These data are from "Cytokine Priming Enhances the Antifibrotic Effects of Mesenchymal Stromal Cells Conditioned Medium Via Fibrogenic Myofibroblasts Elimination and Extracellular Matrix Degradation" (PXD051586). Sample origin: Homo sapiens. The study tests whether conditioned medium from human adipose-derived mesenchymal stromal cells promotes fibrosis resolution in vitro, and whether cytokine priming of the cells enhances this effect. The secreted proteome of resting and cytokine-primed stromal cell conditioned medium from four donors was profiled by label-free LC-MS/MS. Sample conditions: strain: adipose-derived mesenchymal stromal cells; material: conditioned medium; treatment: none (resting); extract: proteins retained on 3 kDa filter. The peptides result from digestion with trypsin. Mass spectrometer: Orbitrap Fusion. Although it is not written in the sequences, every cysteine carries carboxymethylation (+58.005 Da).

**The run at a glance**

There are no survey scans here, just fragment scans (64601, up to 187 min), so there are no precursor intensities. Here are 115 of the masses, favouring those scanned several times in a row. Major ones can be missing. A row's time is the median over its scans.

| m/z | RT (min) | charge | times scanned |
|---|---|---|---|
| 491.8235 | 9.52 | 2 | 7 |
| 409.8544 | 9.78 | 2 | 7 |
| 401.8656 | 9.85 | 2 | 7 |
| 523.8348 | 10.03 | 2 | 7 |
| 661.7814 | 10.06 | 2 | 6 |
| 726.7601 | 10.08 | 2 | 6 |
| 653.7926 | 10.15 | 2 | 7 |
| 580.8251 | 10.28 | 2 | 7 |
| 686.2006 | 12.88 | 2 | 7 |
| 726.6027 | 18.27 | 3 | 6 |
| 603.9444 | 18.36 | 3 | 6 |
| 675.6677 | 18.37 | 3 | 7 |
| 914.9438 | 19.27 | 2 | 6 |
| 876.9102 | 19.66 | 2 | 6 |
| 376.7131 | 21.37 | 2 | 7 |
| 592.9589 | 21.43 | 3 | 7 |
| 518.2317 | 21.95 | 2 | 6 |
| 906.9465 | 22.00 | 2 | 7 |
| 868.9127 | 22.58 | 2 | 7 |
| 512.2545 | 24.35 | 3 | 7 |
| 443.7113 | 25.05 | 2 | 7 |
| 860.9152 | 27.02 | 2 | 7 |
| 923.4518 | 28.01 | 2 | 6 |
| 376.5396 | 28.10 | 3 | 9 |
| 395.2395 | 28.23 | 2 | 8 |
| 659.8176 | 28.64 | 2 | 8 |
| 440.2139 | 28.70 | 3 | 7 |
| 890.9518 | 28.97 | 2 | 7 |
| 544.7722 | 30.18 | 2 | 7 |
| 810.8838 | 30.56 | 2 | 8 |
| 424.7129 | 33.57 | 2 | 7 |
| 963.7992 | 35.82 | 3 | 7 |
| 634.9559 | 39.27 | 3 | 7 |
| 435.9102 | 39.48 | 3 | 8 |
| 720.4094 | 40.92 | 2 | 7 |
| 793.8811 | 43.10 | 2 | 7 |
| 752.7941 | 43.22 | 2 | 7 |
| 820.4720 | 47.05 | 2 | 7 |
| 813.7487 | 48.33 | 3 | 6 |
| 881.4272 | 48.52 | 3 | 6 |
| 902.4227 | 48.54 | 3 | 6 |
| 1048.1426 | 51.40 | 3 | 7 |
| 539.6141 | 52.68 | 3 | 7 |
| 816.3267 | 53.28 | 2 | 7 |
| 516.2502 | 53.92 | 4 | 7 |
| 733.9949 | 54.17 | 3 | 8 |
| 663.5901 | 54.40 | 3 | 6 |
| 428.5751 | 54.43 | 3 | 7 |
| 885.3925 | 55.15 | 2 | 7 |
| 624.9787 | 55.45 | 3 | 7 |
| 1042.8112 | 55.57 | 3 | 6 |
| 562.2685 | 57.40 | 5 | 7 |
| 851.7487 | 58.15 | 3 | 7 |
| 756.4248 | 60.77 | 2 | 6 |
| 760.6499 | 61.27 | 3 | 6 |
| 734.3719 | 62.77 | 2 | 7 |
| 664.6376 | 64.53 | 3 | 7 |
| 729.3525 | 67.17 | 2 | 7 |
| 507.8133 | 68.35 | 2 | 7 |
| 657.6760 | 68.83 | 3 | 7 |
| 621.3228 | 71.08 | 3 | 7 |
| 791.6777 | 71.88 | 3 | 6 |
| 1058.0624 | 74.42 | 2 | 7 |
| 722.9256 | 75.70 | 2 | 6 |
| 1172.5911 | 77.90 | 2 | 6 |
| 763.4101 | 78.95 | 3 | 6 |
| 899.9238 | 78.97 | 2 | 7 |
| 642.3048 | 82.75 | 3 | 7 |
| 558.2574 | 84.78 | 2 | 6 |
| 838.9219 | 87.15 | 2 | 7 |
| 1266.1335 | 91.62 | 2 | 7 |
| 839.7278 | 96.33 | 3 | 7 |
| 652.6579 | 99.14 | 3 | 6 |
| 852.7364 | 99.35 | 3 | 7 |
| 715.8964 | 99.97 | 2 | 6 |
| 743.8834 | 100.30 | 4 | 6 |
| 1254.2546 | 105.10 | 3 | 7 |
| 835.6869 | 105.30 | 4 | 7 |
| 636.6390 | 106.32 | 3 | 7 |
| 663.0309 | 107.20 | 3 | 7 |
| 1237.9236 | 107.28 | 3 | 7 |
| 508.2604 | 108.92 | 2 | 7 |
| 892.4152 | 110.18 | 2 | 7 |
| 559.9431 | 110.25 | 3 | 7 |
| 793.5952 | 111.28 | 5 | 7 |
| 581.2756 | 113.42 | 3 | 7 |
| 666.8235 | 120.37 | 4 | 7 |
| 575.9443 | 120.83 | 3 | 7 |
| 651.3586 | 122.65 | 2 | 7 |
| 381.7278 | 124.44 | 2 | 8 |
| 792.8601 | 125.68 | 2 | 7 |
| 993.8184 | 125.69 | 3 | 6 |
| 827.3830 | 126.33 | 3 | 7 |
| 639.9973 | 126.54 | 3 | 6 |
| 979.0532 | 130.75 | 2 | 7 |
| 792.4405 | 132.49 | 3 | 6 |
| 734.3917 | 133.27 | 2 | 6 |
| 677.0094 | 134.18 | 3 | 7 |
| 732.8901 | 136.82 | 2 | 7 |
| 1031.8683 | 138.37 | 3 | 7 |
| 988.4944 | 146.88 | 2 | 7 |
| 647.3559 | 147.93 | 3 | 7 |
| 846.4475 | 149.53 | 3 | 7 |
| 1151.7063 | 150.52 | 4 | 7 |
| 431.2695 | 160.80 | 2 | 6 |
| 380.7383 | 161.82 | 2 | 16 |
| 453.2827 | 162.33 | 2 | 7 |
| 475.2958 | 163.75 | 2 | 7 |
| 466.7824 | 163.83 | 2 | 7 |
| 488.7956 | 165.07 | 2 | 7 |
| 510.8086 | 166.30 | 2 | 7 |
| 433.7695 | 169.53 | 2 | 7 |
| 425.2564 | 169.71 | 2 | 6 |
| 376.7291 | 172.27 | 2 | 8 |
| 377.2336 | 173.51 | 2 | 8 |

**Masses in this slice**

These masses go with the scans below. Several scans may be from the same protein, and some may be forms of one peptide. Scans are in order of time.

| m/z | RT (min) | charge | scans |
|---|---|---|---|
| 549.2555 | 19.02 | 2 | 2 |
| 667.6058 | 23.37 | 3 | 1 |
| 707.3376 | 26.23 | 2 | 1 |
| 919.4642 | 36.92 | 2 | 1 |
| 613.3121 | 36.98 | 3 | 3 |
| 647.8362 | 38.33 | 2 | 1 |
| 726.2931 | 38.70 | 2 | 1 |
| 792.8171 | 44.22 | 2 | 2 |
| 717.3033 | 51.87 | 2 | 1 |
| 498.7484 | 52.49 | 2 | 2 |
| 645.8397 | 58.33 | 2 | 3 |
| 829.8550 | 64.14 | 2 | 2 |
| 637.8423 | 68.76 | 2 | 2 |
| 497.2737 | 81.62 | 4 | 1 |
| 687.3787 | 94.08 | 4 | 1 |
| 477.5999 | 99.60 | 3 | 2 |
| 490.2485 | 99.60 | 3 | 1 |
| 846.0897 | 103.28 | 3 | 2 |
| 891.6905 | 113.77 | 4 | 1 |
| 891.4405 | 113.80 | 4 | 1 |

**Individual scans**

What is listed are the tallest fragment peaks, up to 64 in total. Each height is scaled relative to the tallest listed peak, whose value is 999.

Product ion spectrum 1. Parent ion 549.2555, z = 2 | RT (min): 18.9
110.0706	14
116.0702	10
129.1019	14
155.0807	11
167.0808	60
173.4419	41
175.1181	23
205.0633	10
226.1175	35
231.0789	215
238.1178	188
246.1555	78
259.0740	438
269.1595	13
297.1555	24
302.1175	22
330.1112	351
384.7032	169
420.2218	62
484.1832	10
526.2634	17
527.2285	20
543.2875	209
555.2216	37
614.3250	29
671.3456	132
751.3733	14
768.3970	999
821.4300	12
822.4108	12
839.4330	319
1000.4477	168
Annotated peaks: 175.1181 y1, 246.1555 y2, 543.2875 y5, 614.3250 y6, 671.3456 y7, 768.3970 y8, 384.7032 y8(2+), 839.4330 y9, 420.2218 y9(2+), 1000.4477 y10, 259.0740 b2, 330.1112 b3, 484.1832 b5, 555.2216 b6, 526.2634 y5-NH3, 751.3733 y8-NH3, 821.4300 y9-H2O, 822.4108 y9-NH3, 231.0789 a2, 302.1175 a3, 527.2285 a6, 155.0807 internal PG, 226.1175 internal APG, 297.1555 internal APGA
Possible sequences: {"PCAPGAPAEAR": 0.99}

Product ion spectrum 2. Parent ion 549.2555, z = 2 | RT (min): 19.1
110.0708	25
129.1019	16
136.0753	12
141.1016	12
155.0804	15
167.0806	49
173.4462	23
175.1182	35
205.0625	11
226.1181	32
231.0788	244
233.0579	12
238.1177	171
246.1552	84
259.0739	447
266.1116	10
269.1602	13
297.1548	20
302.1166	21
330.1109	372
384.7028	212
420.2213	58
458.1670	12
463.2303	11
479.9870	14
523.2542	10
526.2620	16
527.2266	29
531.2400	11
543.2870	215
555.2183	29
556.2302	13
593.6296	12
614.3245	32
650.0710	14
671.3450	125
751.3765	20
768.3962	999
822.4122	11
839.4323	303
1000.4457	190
Same precursor as scan 1 and at about the same time. The peaks in common include scan 1's y5, y6, y7, y8, y8(2+), y9, y9(2+) and y10.
Annotated peaks: 175.1182 y1, 246.1552 y2, 543.2870 y5, 614.3245 y6, 671.3450 y7, 768.3962 y8, 384.7028 y8(2+), 839.4323 y9, 420.2213 y9(2+), 1000.4457 y10, 259.0739 b2, 330.1109 b3, 555.2183 b6, 526.2620 y5-NH3, 751.3765 y8-NH3, 822.4122 y9-NH3, 231.0788 a2, 302.1166 a3, 527.2266 a6, 155.0804 internal PG, 205.0625 internal CA-CO, 226.1181 internal APG, 233.0579 internal CA, 297.1548 internal APGA
Possible sequences: {"PCAPGAPAEAR": 0.99}

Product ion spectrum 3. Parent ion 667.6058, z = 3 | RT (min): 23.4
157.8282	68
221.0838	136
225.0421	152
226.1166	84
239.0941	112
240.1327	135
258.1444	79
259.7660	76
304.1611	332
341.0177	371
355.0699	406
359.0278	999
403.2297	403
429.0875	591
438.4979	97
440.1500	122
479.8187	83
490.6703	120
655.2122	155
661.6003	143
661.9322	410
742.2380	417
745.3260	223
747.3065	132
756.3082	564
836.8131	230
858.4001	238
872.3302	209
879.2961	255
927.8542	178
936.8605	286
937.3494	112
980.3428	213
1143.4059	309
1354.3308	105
Annotated peaks: 655.2122 y5, 742.2380 y6, 879.2961 y7, 440.1500 y7(2+), 980.3428 y8, 490.6703 y8(2+), 1143.4059 y9, 756.3082 y13(2+), 836.8131 y14(2+), 872.3302 y15(2+), 936.8605 y16(2+), 258.1444 b2, 745.3260 b7, 858.4001 b8, 927.8542 b16(2+), 747.3065 y13-H2O(2+), 240.1327 b2-H2O, 661.6003 prec-H2O(3+), 661.9322 prec-NH3(3+)
Possible sequences: {"KEACPTGLYTHSGECCK": 0.99}

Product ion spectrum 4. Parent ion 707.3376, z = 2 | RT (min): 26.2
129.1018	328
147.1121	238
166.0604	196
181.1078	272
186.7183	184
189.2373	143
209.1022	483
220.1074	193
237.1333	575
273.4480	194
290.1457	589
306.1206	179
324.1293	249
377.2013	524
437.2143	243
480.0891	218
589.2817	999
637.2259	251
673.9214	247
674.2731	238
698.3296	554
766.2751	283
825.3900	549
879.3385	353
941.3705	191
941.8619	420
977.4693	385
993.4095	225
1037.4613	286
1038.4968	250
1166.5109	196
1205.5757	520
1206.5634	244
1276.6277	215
Annotated peaks: -
Possible sequences: unknown

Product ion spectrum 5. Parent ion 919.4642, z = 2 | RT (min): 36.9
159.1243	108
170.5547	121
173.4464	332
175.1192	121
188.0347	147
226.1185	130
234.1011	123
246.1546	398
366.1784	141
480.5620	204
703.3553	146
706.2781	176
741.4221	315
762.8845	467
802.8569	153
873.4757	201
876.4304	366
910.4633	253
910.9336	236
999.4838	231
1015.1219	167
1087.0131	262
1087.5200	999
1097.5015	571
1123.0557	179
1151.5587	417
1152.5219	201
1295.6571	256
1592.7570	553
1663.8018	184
Relative to scan 1, this peptide measures about 740.42 Da heavier. Shared peaks include scan 1's y1 and y2. Shifted by that mass: scan 1's b2 to 999.4838 (b9 here), b6 to 1295.6571 (b13 here).
Annotated peaks: 175.1192 y1, 246.1546 y2, 1097.5015 y11, 762.8845 y15(2+), 741.4221 b7, 999.4838 b9, 1295.6571 b13, 1592.7570 b16, 1663.8018 b17, 910.4633 prec-H2O(2+), 910.9336 prec-NH3(2+), 226.1185 internal APG
Possible sequences: {"LAESLARPCAPGAPAEAR": 0.90}

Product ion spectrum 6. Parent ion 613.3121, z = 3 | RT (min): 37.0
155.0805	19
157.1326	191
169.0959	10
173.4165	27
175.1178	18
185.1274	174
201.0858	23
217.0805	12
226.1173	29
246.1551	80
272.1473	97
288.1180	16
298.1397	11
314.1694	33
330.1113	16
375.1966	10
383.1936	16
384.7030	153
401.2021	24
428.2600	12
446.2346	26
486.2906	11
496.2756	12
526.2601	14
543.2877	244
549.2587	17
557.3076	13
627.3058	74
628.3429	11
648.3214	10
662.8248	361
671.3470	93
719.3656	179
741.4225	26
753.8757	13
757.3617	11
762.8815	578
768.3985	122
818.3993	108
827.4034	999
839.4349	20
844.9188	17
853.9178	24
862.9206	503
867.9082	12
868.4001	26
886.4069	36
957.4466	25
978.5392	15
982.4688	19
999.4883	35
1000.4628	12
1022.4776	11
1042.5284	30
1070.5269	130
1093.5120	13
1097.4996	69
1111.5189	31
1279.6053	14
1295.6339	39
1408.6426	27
Same neutral mass as scan 5, in a different charge state and at about the same time. Shared peaks include scan 5's b7, b9, b13, y1, y2, y11 and y15(2+).
Annotated peaks: 175.1178 y1, 246.1551 y2, 375.1966 y3, 446.2346 y4, 543.2877 y5, 272.1473 y5(2+), 671.3470 y7, 768.3985 y8, 384.7030 y8(2+), 839.4349 y9, 1097.4996 y11, 549.2587 y11(2+), 627.3058 y12(2+), 662.8248 y13(2+), 719.3656 y14(2+), 762.8815 y15(2+), 827.4034 y16(2+), 862.9206 y17(2+), 185.1274 b2, 314.1694 b3, 401.2021 b4, 741.4225 b7, 999.4883 b9, 1070.5269 b10, 1295.6339 b13, 648.3214 b13(2+), 526.2601 y5-NH3, 753.8757 y15-H2O(2+), 818.3993 y16-H2O(2+), 853.9178 y17-H2O(2+), 383.1936 b4-H2O, 496.2756 b5-H2O, 982.4688 b9-NH3, 157.1326 a2, 1042.5284 a10, 155.0805 internal PG, 169.0959 internal AP, 201.0858 internal AE, 217.0805 internal ES, 226.1173 internal APG, 288.1180 internal AES, 298.1397 internal PAE, 330.1113 internal PCA, 428.2600 internal SLAR
Possible sequences: {"LAESLARPCAPGAPAEAR": 0.99}

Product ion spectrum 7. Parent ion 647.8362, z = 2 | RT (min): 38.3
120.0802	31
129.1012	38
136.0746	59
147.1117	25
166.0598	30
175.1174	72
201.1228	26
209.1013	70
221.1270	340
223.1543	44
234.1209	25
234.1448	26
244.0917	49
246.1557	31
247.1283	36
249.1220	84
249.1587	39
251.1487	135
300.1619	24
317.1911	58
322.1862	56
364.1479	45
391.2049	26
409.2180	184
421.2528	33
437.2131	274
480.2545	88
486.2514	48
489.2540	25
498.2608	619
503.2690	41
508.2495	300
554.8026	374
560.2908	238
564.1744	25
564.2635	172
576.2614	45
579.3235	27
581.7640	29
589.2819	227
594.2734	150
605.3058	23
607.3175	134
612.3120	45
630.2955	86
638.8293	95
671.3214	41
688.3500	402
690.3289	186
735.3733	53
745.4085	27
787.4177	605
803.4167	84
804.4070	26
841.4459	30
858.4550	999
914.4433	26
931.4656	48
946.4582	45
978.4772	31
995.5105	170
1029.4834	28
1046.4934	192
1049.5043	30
Annotated peaks: 175.1174 y1, 246.1557 y2, 317.1911 y3, 503.2690 y4, 560.2908 y5, 688.3500 y6, 787.4177 y7, 858.4550 y8, 995.5105 y9, 498.2608 y9(2+), 554.8026 y10(2+), 612.3120 y11(2+), 437.2131 b4, 508.2495 b5, 607.3175 b6, 735.3733 b7, 978.4772 b9, 1049.5043 b10, 300.1619 y3-NH3, 671.3214 y6-NH3, 409.2180 a4, 480.2545 a5, 579.3235 a6, 638.8293 prec-H2O(2+), 209.1013 internal HA, 223.1543 internal LH-CO, 251.1487 internal LH, 322.1862 internal LHA, 421.2528 internal LHAV
Possible sequences: {"ADLHAVQGWAAR": 0.99}
Looks chimeric with: TFDQLTPEESK (2+), giving 147.1117 y1, 234.1448 y2, 249.1220 b2, 364.1479 b3, 589.2819 y5, 690.3289 y6, 803.4167 y7, 931.4656 y8, 1046.4934 y9

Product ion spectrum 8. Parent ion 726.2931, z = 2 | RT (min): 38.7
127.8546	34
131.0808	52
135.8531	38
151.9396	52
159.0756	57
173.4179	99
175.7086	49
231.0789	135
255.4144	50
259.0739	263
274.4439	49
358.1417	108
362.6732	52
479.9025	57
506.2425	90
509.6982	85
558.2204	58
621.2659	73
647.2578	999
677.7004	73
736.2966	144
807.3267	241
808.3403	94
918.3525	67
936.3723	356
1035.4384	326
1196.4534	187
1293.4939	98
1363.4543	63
Annotated peaks: 506.2425 y4, 621.2659 y5, 736.2966 y6, 807.3267 y7, 936.3723 y8, 1035.4384 y9, 1196.4534 y10, 1293.4939 y11, 647.2578 y11(2+), 159.0756 b2, 918.3525 y8-H2O, 131.0808 a2, 231.0789 internal PC-CO, 259.0739 internal PC, 358.1417 internal PCV, 558.2204 internal PCVEA
Possible sequences: {"SAPCVEADDAVCR": 0.99}

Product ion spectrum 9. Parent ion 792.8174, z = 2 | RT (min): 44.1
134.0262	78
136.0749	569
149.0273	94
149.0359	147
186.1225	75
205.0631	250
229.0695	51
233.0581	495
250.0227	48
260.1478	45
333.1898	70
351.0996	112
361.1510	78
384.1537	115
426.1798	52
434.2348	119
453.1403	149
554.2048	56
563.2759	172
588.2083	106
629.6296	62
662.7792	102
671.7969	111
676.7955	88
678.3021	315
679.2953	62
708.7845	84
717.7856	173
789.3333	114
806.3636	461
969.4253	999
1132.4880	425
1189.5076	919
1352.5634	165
Annotated peaks: 333.1898 y3, 434.2348 y4, 563.2759 y5, 678.3021 y6, 806.3636 y7, 969.4253 y8, 1132.4880 y9, 1189.5076 y10, 1352.5634 y11, 676.7955 y11(2+), 233.0581 b2, 453.1403 b4, 789.3333 y7-NH3, 134.0262 a1, 205.0631 a2, 384.1537 internal YGY, 136.0749 immonium Y
Possible sequences: {"CAYGYYQDETTGR": 0.99}

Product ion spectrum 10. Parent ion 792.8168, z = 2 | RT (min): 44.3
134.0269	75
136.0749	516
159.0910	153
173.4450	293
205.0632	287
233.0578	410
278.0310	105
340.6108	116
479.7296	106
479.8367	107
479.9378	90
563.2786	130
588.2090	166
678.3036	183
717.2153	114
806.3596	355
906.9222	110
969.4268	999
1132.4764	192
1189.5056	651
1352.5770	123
The same precursor as scan 9 and at about the same time. The peaks in common include scan 9's b2, y5, y6, y7, y8, y9, y10 and y11.
Annotated peaks: 563.2786 y5, 678.3036 y6, 806.3596 y7, 969.4268 y8, 1132.4764 y9, 1189.5056 y10, 1352.5770 y11, 233.0578 b2, 134.0269 a1, 205.0632 a2, 136.0749 immonium Y
Possible sequences: {"CAYGYYQDETTGR": 0.99}

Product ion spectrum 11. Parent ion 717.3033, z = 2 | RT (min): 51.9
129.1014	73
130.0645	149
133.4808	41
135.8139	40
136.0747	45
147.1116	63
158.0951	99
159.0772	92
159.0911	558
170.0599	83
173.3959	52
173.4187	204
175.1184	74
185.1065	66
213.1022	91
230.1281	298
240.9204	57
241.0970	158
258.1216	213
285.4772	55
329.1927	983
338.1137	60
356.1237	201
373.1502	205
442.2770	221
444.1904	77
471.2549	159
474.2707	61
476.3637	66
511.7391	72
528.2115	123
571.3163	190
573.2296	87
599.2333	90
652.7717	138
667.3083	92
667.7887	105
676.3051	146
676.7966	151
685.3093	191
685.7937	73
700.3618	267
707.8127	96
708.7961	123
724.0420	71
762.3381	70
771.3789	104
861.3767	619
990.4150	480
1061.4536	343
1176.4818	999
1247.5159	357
Annotated peaks: 175.1184 y1, 329.1927 y3, 442.2770 y4, 571.3163 y5, 700.3618 y6, 861.3767 y7, 990.4150 y8, 1061.4536 y9, 1176.4818 y10, 1247.5159 y11, 258.1216 b2, 373.1502 b3, 444.1904 b4, 573.2296 b5, 230.1281 a2, 708.7961 prec-NH3(2+), 159.0911 immonium W
Possible sequences: {"WADAECEEIPGR": 0.99}

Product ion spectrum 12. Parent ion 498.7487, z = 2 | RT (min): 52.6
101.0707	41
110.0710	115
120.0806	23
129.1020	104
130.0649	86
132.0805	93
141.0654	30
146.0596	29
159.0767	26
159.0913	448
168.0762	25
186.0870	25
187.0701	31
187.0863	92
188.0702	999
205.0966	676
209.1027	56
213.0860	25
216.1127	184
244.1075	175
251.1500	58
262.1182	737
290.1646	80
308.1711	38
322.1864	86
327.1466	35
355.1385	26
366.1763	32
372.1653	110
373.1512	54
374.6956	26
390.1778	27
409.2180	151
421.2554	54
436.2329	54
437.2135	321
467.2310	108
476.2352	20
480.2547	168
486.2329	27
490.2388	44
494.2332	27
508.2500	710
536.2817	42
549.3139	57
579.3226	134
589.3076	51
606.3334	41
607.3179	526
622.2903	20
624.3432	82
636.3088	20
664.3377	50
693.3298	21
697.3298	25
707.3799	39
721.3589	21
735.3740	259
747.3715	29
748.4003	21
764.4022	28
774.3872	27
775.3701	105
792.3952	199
Compared with scan 7, this peptide measures about 298.17 Da lighter. Shared peaks include scan 7's b4, b5, b6 and b7. Shifted by that mass: scan 7's y4 to 205.0966 (y1 here), y5 to 262.1182 (y2 here), y6 to 390.1778 (y3 here), y9 to 697.3298 (y6 here).
Annotated peaks: 205.0966 y1, 262.1182 y2, 390.1778 y3, 697.3298 y6, 187.0701 b2, 437.2135 b4, 508.2500 b5, 607.3179 b6, 735.3740 b7, 792.3952 b8, 187.0863 y1-H2O, 244.1075 y2-H2O, 372.1653 y3-H2O, 373.1512 y3-NH3, 589.3076 b6-H2O, 774.3872 b8-H2O, 775.3701 b8-NH3, 159.0767 a2, 409.2180 a4, 480.2547 a5, 579.3226 a6, 707.3799 a7, 764.4022 a8, 490.2388 prec-NH3(2+), 186.0870 internal QG, 209.1027 internal HA, 251.1500 internal LH, 308.1711 internal HAV, 322.1864 internal LHA, 366.1763 internal DLH, 421.2554 internal LHAV, 101.0707 immonium Q, 110.0710 immonium H, 159.0913 immonium W
Possible sequences: {"ADLHAVQGW": 0.99}

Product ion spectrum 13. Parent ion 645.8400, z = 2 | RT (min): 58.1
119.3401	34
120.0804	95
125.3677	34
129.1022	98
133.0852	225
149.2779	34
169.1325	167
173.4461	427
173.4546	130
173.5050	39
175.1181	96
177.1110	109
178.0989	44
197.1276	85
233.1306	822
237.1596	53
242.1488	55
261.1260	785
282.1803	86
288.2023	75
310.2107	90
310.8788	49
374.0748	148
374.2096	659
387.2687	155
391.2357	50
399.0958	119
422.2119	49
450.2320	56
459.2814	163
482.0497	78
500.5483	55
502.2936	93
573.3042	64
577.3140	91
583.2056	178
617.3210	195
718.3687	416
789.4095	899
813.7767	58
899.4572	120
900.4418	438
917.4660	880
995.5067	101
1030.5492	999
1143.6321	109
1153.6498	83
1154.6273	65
Annotated peaks: 175.1181 y1, 288.2023 y2, 387.2687 y3, 502.2936 y4, 617.3210 y5, 718.3687 y6, 789.4095 y7, 917.4660 y8, 1030.5492 y9, 1143.6321 y10, 261.1260 b2, 374.2096 b3, 573.3042 b5, 899.4572 y8-H2O, 900.4418 y8-NH3, 450.2320 y8-H2O(2+), 197.1276 b2-CH4SO, 310.2107 b3-CH4SO, 233.1306 a2, 242.1488 internal LQ
Possible sequences: {"M[+15.9949]LLQATDDVLR": 0.99}

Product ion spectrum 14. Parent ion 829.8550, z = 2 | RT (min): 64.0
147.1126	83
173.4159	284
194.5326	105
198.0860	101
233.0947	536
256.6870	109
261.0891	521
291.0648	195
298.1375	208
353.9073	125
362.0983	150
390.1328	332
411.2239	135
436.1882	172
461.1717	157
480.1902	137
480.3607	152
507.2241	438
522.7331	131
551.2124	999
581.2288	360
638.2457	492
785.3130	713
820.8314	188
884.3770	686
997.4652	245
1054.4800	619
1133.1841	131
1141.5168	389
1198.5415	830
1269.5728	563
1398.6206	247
Annotated peaks: 147.1126 y1, 551.2124 y4, 638.2457 y5, 785.3130 y6, 884.3770 y7, 997.4652 y8, 1054.4800 y9, 1141.5168 y10, 1198.5415 y11, 1269.5728 y12, 1398.6206 y13, 261.0891 b2, 390.1328 b3, 461.1717 b4, 233.0947 a2, 291.0648 internal CE, 362.0983 internal CEA
Possible sequences: {"VCEAGSGLVFSCQDK": 0.99}

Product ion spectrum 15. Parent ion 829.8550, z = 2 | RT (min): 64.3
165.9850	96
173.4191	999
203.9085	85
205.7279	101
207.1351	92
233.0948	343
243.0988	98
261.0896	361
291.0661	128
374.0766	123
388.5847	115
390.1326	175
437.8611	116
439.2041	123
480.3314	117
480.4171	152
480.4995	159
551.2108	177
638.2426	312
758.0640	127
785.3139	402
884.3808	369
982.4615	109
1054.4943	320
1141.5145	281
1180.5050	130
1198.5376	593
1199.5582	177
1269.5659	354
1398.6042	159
Same precursor as scan 14 and at about the same time. Shared peaks include that scan's y5, y6, y7, y9, y10, y11, y12 and y13.
Annotated peaks: 551.2108 y4, 638.2426 y5, 785.3139 y6, 884.3808 y7, 1054.4943 y9, 1141.5145 y10, 1198.5376 y11, 1269.5659 y12, 1398.6042 y13, 261.0896 b2, 390.1326 b3, 233.0948 a2, 291.0661 internal CE
Possible sequences: {"VCEAGSGLVFSCQDK": 0.99}

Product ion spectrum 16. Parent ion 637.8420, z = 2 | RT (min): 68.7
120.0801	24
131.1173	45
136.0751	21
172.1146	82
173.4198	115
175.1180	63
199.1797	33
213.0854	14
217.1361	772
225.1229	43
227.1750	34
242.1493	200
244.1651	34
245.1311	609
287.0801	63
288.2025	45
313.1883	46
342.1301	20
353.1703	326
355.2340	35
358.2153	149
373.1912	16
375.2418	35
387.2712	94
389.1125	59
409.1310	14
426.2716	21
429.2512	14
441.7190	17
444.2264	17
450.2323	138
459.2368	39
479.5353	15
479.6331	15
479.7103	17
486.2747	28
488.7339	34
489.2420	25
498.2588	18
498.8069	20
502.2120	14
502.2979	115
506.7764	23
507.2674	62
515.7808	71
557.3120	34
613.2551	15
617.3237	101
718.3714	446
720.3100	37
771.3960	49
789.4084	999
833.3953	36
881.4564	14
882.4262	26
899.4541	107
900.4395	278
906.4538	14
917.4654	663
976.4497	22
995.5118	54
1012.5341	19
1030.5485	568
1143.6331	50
Compared with scan 13, the neutral mass is about 16.00 Da lighter. The peaks in common include scan 13's y3, y4, y5, y6, y7, y8, y9 and y10. Moved by the same mass: scan 13's b2 to 245.1311, b3 to 358.2153, b5 to 557.3120.
Annotated peaks: 175.1180 y1, 288.2025 y2, 387.2712 y3, 502.2979 y4, 617.3237 y5, 718.3714 y6, 789.4084 y7, 917.4654 y8, 459.2368 y8(2+), 1030.5485 y9, 515.7808 y9(2+), 1143.6331 y10, 245.1311 b2, 358.2153 b3, 486.2747 b4, 557.3120 b5, 771.3960 y7-H2O, 899.4541 y8-H2O, 900.4395 y8-NH3, 450.2323 y8-H2O(2+), 1012.5341 y9-H2O, 506.7764 y9-H2O(2+), 507.2674 y9-NH3(2+), 217.1361 a2, 199.1797 internal LL-CO, 227.1750 internal LL, 242.1493 internal LQ, 313.1883 internal LQA, 355.2340 internal LLQ, 426.2716 internal LLQA
Possible sequences: {"MLLQATDDVLR": 0.99}

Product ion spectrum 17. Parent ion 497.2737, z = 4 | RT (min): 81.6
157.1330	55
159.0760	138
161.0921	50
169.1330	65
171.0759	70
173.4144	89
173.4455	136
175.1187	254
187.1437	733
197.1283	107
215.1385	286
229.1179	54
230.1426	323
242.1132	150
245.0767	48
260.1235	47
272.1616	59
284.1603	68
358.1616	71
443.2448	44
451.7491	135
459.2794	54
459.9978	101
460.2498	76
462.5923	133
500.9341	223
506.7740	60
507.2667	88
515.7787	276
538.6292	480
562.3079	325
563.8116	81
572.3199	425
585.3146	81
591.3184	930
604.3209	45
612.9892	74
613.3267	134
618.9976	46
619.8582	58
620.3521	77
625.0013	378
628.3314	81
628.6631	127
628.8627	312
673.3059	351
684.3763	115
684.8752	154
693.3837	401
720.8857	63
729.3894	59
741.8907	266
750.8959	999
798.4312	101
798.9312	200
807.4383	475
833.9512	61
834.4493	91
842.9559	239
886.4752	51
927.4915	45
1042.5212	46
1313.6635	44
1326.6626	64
Annotated peaks: 175.1187 y1, 459.2794 y4, 230.1426 y4(2+), 451.7491 y8(2+), 515.7787 y9(2+), 572.3199 y10(2+), 628.8627 y11(2+), 693.3837 y12(2+), 462.5923 y12(3+), 750.8959 y13(2+), 500.9341 y13(3+), 807.4383 y14(2+), 538.6292 y14(3+), 842.9559 y15(2+), 562.3079 y15(3+), 886.4752 y16(2+), 591.3184 y16(3+), 625.0013 y17(3+), 215.1385 b2, 506.7740 y9-H2O(2+), 507.2667 y9-NH3(2+), 563.8116 y10-NH3(2+), 619.8582 y11-H2O(2+), 620.3521 y11-NH3(2+), 684.3763 y12-H2O(2+), 684.8752 y12-NH3(2+), 741.8907 y13-H2O(2+), 798.4312 y14-H2O(2+), 798.9312 y14-NH3(2+), 833.9512 y15-H2O(2+), 834.4493 y15-NH3(2+), 197.1283 b2-H2O, 284.1603 b3-H2O, 187.1437 a2, 159.0760 internal SA, 229.1179 internal LD, 242.1132 internal TSA-H2O, 245.0767 internal DE, 260.1235 internal TSA, 272.1616 internal SAL, 358.1616 internal LDE
Possible sequences: {"LTSALDELLQATRDAGRR": 0.99}

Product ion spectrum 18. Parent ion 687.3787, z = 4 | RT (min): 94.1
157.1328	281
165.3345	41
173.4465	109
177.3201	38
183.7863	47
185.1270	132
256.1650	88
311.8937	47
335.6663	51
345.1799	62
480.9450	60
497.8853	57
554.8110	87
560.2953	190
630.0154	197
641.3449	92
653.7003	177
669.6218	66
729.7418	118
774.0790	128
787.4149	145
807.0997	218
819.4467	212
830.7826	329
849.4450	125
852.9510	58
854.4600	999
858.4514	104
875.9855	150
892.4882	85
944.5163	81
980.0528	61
Annotated peaks: 560.2953 y5, 787.4149 y7, 858.4514 y8, 554.8110 y10(2+), 774.0790 y20(3+), 807.0997 y21(3+), 830.7826 y22(3+), 854.4600 y23(3+), 185.1270 b2, 256.1650 b3, 819.4467 b15(2+), 875.9855 b16(2+), 944.5163 b17(2+), 630.0154 b17(3+), 980.0528 b18(2+), 653.7003 b18(3+), 157.1328 a2
Possible sequences: {"ALAAVLEELRQTRADLHAVQGWAAR at M+1": 0.90}

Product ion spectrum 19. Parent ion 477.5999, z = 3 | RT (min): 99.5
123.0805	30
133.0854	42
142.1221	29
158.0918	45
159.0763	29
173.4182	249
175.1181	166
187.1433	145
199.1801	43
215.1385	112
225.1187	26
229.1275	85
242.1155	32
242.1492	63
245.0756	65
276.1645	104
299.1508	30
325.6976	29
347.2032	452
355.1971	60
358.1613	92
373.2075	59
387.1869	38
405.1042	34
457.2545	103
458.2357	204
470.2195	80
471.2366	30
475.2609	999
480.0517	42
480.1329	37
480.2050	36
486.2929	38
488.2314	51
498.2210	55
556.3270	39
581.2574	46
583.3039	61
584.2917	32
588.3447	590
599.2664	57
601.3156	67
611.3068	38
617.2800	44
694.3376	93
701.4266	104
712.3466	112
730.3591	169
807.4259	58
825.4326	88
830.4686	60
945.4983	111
Annotated peaks: 175.1181 y1, 276.1645 y2, 347.2032 y3, 475.2609 y4, 588.3447 y5, 701.4266 y6, 830.4686 y7, 945.4983 y8, 215.1385 b2, 373.2075 b4, 486.2929 b5, 601.3156 b6, 730.3591 b7, 158.0918 y1-NH3, 457.2545 y4-H2O, 458.2357 y4-NH3, 229.1275 y4-H2O(2+), 355.1971 b4-H2O, 583.3039 b6-H2O, 712.3466 b7-H2O, 825.4326 b8-H2O, 187.1433 a2, 159.0763 internal SA, 242.1492 internal LQ, 245.0756 internal DE, 358.1613 internal LDE, 387.1869 internal SALD
Possible sequences: {"LTSALDELLQATR": 0.99}

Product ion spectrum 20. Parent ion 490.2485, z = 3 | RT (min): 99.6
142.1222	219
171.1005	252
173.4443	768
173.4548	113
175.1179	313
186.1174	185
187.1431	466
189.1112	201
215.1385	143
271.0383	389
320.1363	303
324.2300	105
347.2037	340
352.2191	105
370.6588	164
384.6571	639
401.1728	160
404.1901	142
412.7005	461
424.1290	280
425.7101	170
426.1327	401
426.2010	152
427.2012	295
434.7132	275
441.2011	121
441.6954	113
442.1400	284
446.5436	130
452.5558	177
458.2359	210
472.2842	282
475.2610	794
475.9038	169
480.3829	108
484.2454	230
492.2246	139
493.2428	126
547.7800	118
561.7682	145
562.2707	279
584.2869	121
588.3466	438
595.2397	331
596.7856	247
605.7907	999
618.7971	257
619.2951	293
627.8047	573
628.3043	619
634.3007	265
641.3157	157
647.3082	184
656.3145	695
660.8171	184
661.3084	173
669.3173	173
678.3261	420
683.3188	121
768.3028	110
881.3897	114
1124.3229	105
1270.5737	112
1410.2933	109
Relative to scan 19, this peptide measures about 37.95 Da heavier. Recurring here: that scan's b2, y1, y3, y4 and y5. Moved by the same mass: that scan's b7 to 768.3028.
Annotated peaks: 175.1179 y1, 347.2037 y3, 475.2610 y4, 588.3466 y5, 434.7132 y7(2+), 492.2246 y8(2+), 584.2869 y10(2+), 627.8047 y11(2+), 678.3261 y12(2+), 452.5558 y12(3+), 215.1385 b2, 768.3028 b7, 881.3897 b8, 458.2359 y4-NH3, 425.7101 y7-H2O(2+), 426.2010 y7-NH3(2+), 618.7971 y11-H2O(2+), 619.2951 y11-NH3(2+), 669.3173 y12-H2O(2+), 187.1431 a2, 484.2454 prec-H2O(3+), 628.3043 y11(2+) isotope
Possible sequences: {"LTSALDELLQATR and a calcium ion in place of two protons (+37.947 Da), position not fixed by the fragments": 0.90}

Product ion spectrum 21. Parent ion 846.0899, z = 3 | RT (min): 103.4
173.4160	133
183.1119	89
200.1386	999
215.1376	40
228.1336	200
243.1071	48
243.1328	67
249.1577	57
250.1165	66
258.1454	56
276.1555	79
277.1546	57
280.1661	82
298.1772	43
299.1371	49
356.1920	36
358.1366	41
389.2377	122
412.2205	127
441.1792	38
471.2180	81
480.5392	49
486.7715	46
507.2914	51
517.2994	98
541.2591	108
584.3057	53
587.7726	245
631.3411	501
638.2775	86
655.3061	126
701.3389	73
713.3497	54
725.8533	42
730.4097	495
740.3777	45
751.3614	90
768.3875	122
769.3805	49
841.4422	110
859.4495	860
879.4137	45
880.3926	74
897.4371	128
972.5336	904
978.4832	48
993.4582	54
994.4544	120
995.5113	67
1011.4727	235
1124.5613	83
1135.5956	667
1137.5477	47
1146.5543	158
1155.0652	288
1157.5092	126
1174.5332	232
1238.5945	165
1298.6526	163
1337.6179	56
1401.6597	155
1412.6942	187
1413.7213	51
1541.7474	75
Annotated peaks: 276.1555 y2, 389.2377 y3, 517.2994 y4, 631.3411 y5, 730.4097 y6, 859.4495 y7, 972.5336 y8, 486.7715 y8(2+), 1135.5956 y9, 1298.6526 y10, 1412.6942 y11, 1541.7474 y12, 1155.0652 y19(2+), 228.1336 b2, 768.3875 b7, 995.5113 b9, 1124.5613 b10, 1238.5945 b11, 1401.6597 b12, 258.1454 y2-H2O, 841.4422 y7-H2O, 1146.5543 y19-NH3(2+), 507.2914 b5-H2O, 751.3614 b7-NH3, 978.4832 b9-NH3, 200.1386 a2, 215.1376 internal LE-CO, 243.1071 internal NQ, 243.1328 internal LE, 249.1577 internal YL-CO, 277.1546 internal YL, 280.1661 internal PTV-H2O, 298.1772 internal PTV, 356.1920 internal NQL, 358.1366 internal NEN, 412.2205 internal PTVN, 441.1792 internal NYY, 471.2180 internal NENL, 541.2591 internal PTVNE, 655.3061 internal PTVNEN
Possible sequences: {"NIPTVNENLENYYLEVNQLEK": 0.99}

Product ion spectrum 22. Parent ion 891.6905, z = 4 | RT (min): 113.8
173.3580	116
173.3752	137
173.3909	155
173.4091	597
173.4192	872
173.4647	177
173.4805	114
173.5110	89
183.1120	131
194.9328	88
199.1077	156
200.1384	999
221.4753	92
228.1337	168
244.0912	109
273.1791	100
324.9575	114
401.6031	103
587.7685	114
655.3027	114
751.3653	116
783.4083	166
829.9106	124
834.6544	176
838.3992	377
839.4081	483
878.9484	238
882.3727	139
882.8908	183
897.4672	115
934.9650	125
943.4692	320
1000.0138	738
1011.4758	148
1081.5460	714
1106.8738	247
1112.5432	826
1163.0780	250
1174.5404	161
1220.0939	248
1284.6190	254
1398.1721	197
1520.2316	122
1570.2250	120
Annotated peaks: 783.4083 y6, 878.9484 y14(2+), 943.4692 y15(2+), 1000.0138 y16(2+), 1081.5460 y17(2+), 1163.0780 y18(2+), 1220.0939 y19(2+), 1284.6190 y20(2+), 1398.1721 y22(2+), 1112.5432 y27(3+), 834.6544 y27(4+), 228.1337 b2, 934.9650 y15-NH3(2+), 751.3653 b7-NH3, 200.1384 a2, 199.1077 internal PT, 244.0912 internal NE, 655.3027 internal PTVNEN
Possible sequences: {"NIPTVNENLENYYLEVNQLEKFDIKSFCK at M+1": 0.85, "another sequence or form": 0.15}

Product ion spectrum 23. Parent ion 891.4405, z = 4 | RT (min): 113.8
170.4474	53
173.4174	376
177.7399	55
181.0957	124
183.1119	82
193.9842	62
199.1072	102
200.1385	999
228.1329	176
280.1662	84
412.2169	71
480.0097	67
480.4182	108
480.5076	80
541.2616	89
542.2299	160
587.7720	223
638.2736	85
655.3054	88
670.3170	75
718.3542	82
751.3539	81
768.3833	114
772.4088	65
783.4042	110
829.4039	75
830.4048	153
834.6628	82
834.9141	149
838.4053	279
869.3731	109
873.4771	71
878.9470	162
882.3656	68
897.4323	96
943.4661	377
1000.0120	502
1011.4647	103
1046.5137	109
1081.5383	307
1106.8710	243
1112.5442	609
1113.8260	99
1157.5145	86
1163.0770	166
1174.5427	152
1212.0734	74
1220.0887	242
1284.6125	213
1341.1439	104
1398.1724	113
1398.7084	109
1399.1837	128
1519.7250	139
Relative to scan 21, the neutral mass is about 1026.49 Da heavier. The peaks in common include scan 21's b2 and b7. Moved by the same mass, divided by the ion's charge: scan 21's y8(2+) to 1000.0120 (y16(2+) here).
Annotated peaks: 542.2299 y4, 670.3170 y5, 783.4042 y6, 829.4039 y13(2+), 878.9470 y14(2+), 943.4661 y15(2+), 1000.0120 y16(2+), 1081.5383 y17(2+), 1163.0770 y18(2+), 1220.0887 y19(2+), 1284.6125 y20(2+), 1341.1439 y21(2+), 1398.1724 y22(2+), 1519.7250 y24(2+), 1046.5137 y25(3+), 1112.5442 y27(3+), 228.1329 b2, 768.3833 b7, 1398.7084 y11-NH3, 751.3539 b7-NH3, 200.1385 a2, 181.0957 internal PT-H2O, 199.1072 internal PT, 412.2169 internal PTVN, 541.2616 internal PTVNE, 655.3054 internal PTVNEN
Possible sequences: {"NIPTVNENLENYYLEVNQLEKFDIKSFCK": 0.95}

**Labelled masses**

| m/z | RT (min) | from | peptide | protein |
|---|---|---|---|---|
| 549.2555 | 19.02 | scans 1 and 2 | PCAPGAPAEAR | PTX3 |
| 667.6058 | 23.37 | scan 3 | KEACPTGLYTHSGECCK | NGFR |
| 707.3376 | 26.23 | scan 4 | unknown | - |
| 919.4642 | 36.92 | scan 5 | LAESLARPCAPGAPAEAR | PTX3 |
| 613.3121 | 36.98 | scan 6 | LAESLARPCAPGAPAEAR | PTX3 |
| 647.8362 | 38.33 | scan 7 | ADLHAVQGWAAR | PTX3 |
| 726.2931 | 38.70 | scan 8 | SAPCVEADDAVCR | NGFR |
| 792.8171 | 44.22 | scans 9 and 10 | CAYGYYQDETTGR | NGFR |
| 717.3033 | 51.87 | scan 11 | WADAECEEIPGR | NGFR |
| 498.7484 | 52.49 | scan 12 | ADLHAVQGW | PTX3 |
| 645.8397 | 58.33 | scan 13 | M[+15.9949]LLQATDDVLR | PTX3 |
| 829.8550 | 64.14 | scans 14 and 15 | VCEAGSGLVFSCQDK | NGFR |
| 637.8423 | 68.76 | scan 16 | MLLQATDDVLR | PTX3 |
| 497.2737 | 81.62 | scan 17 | LTSALDELLQATRDAGRR | PTX3 |
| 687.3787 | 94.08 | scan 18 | ALAAVLEELRQTRADLHAVQGWAAR at M+1 | PTX3 |
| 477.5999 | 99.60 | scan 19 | LTSALDELLQATR | PTX3 |
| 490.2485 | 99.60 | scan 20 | LTSALDELLQATR with a calcium ion in place of two protons (+37.947 Da) (unlocalised) | PTX3 |
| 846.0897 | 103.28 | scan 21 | NIPTVNENLENYYLEVNQLEK | LUM |
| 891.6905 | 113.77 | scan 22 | NIPTVNENLENYYLEVNQLEKFDIKSFCK at M+1 | LUM |
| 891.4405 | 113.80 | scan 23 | NIPTVNENLENYYLEVNQLEKFDIKSFCK | LUM |

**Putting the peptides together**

- Scans 1, 2, 5, 6, 7, 12, 13, 16, 17, 18, 19 and 20: 8 peptides of Pentraxin-related protein PTX3 (PTX3, P26022). These scans cover residues 72-82, 95-130 and 148-172 of its 381 residues.
- Scans 3, 8, 9, 10, 11, 14 and 15: 5 peptides of Tumor necrosis factor receptor superfamily member 16 (NGFR, P08138). These scans cover residues 29-45, 96-121, 127-141 and 183-194 of its 427 residues.
- Scans 21, 22 and 23: 2 peptides of Lumican (LUM, P51884). These scans cover residues 268-296 of its 338 residues.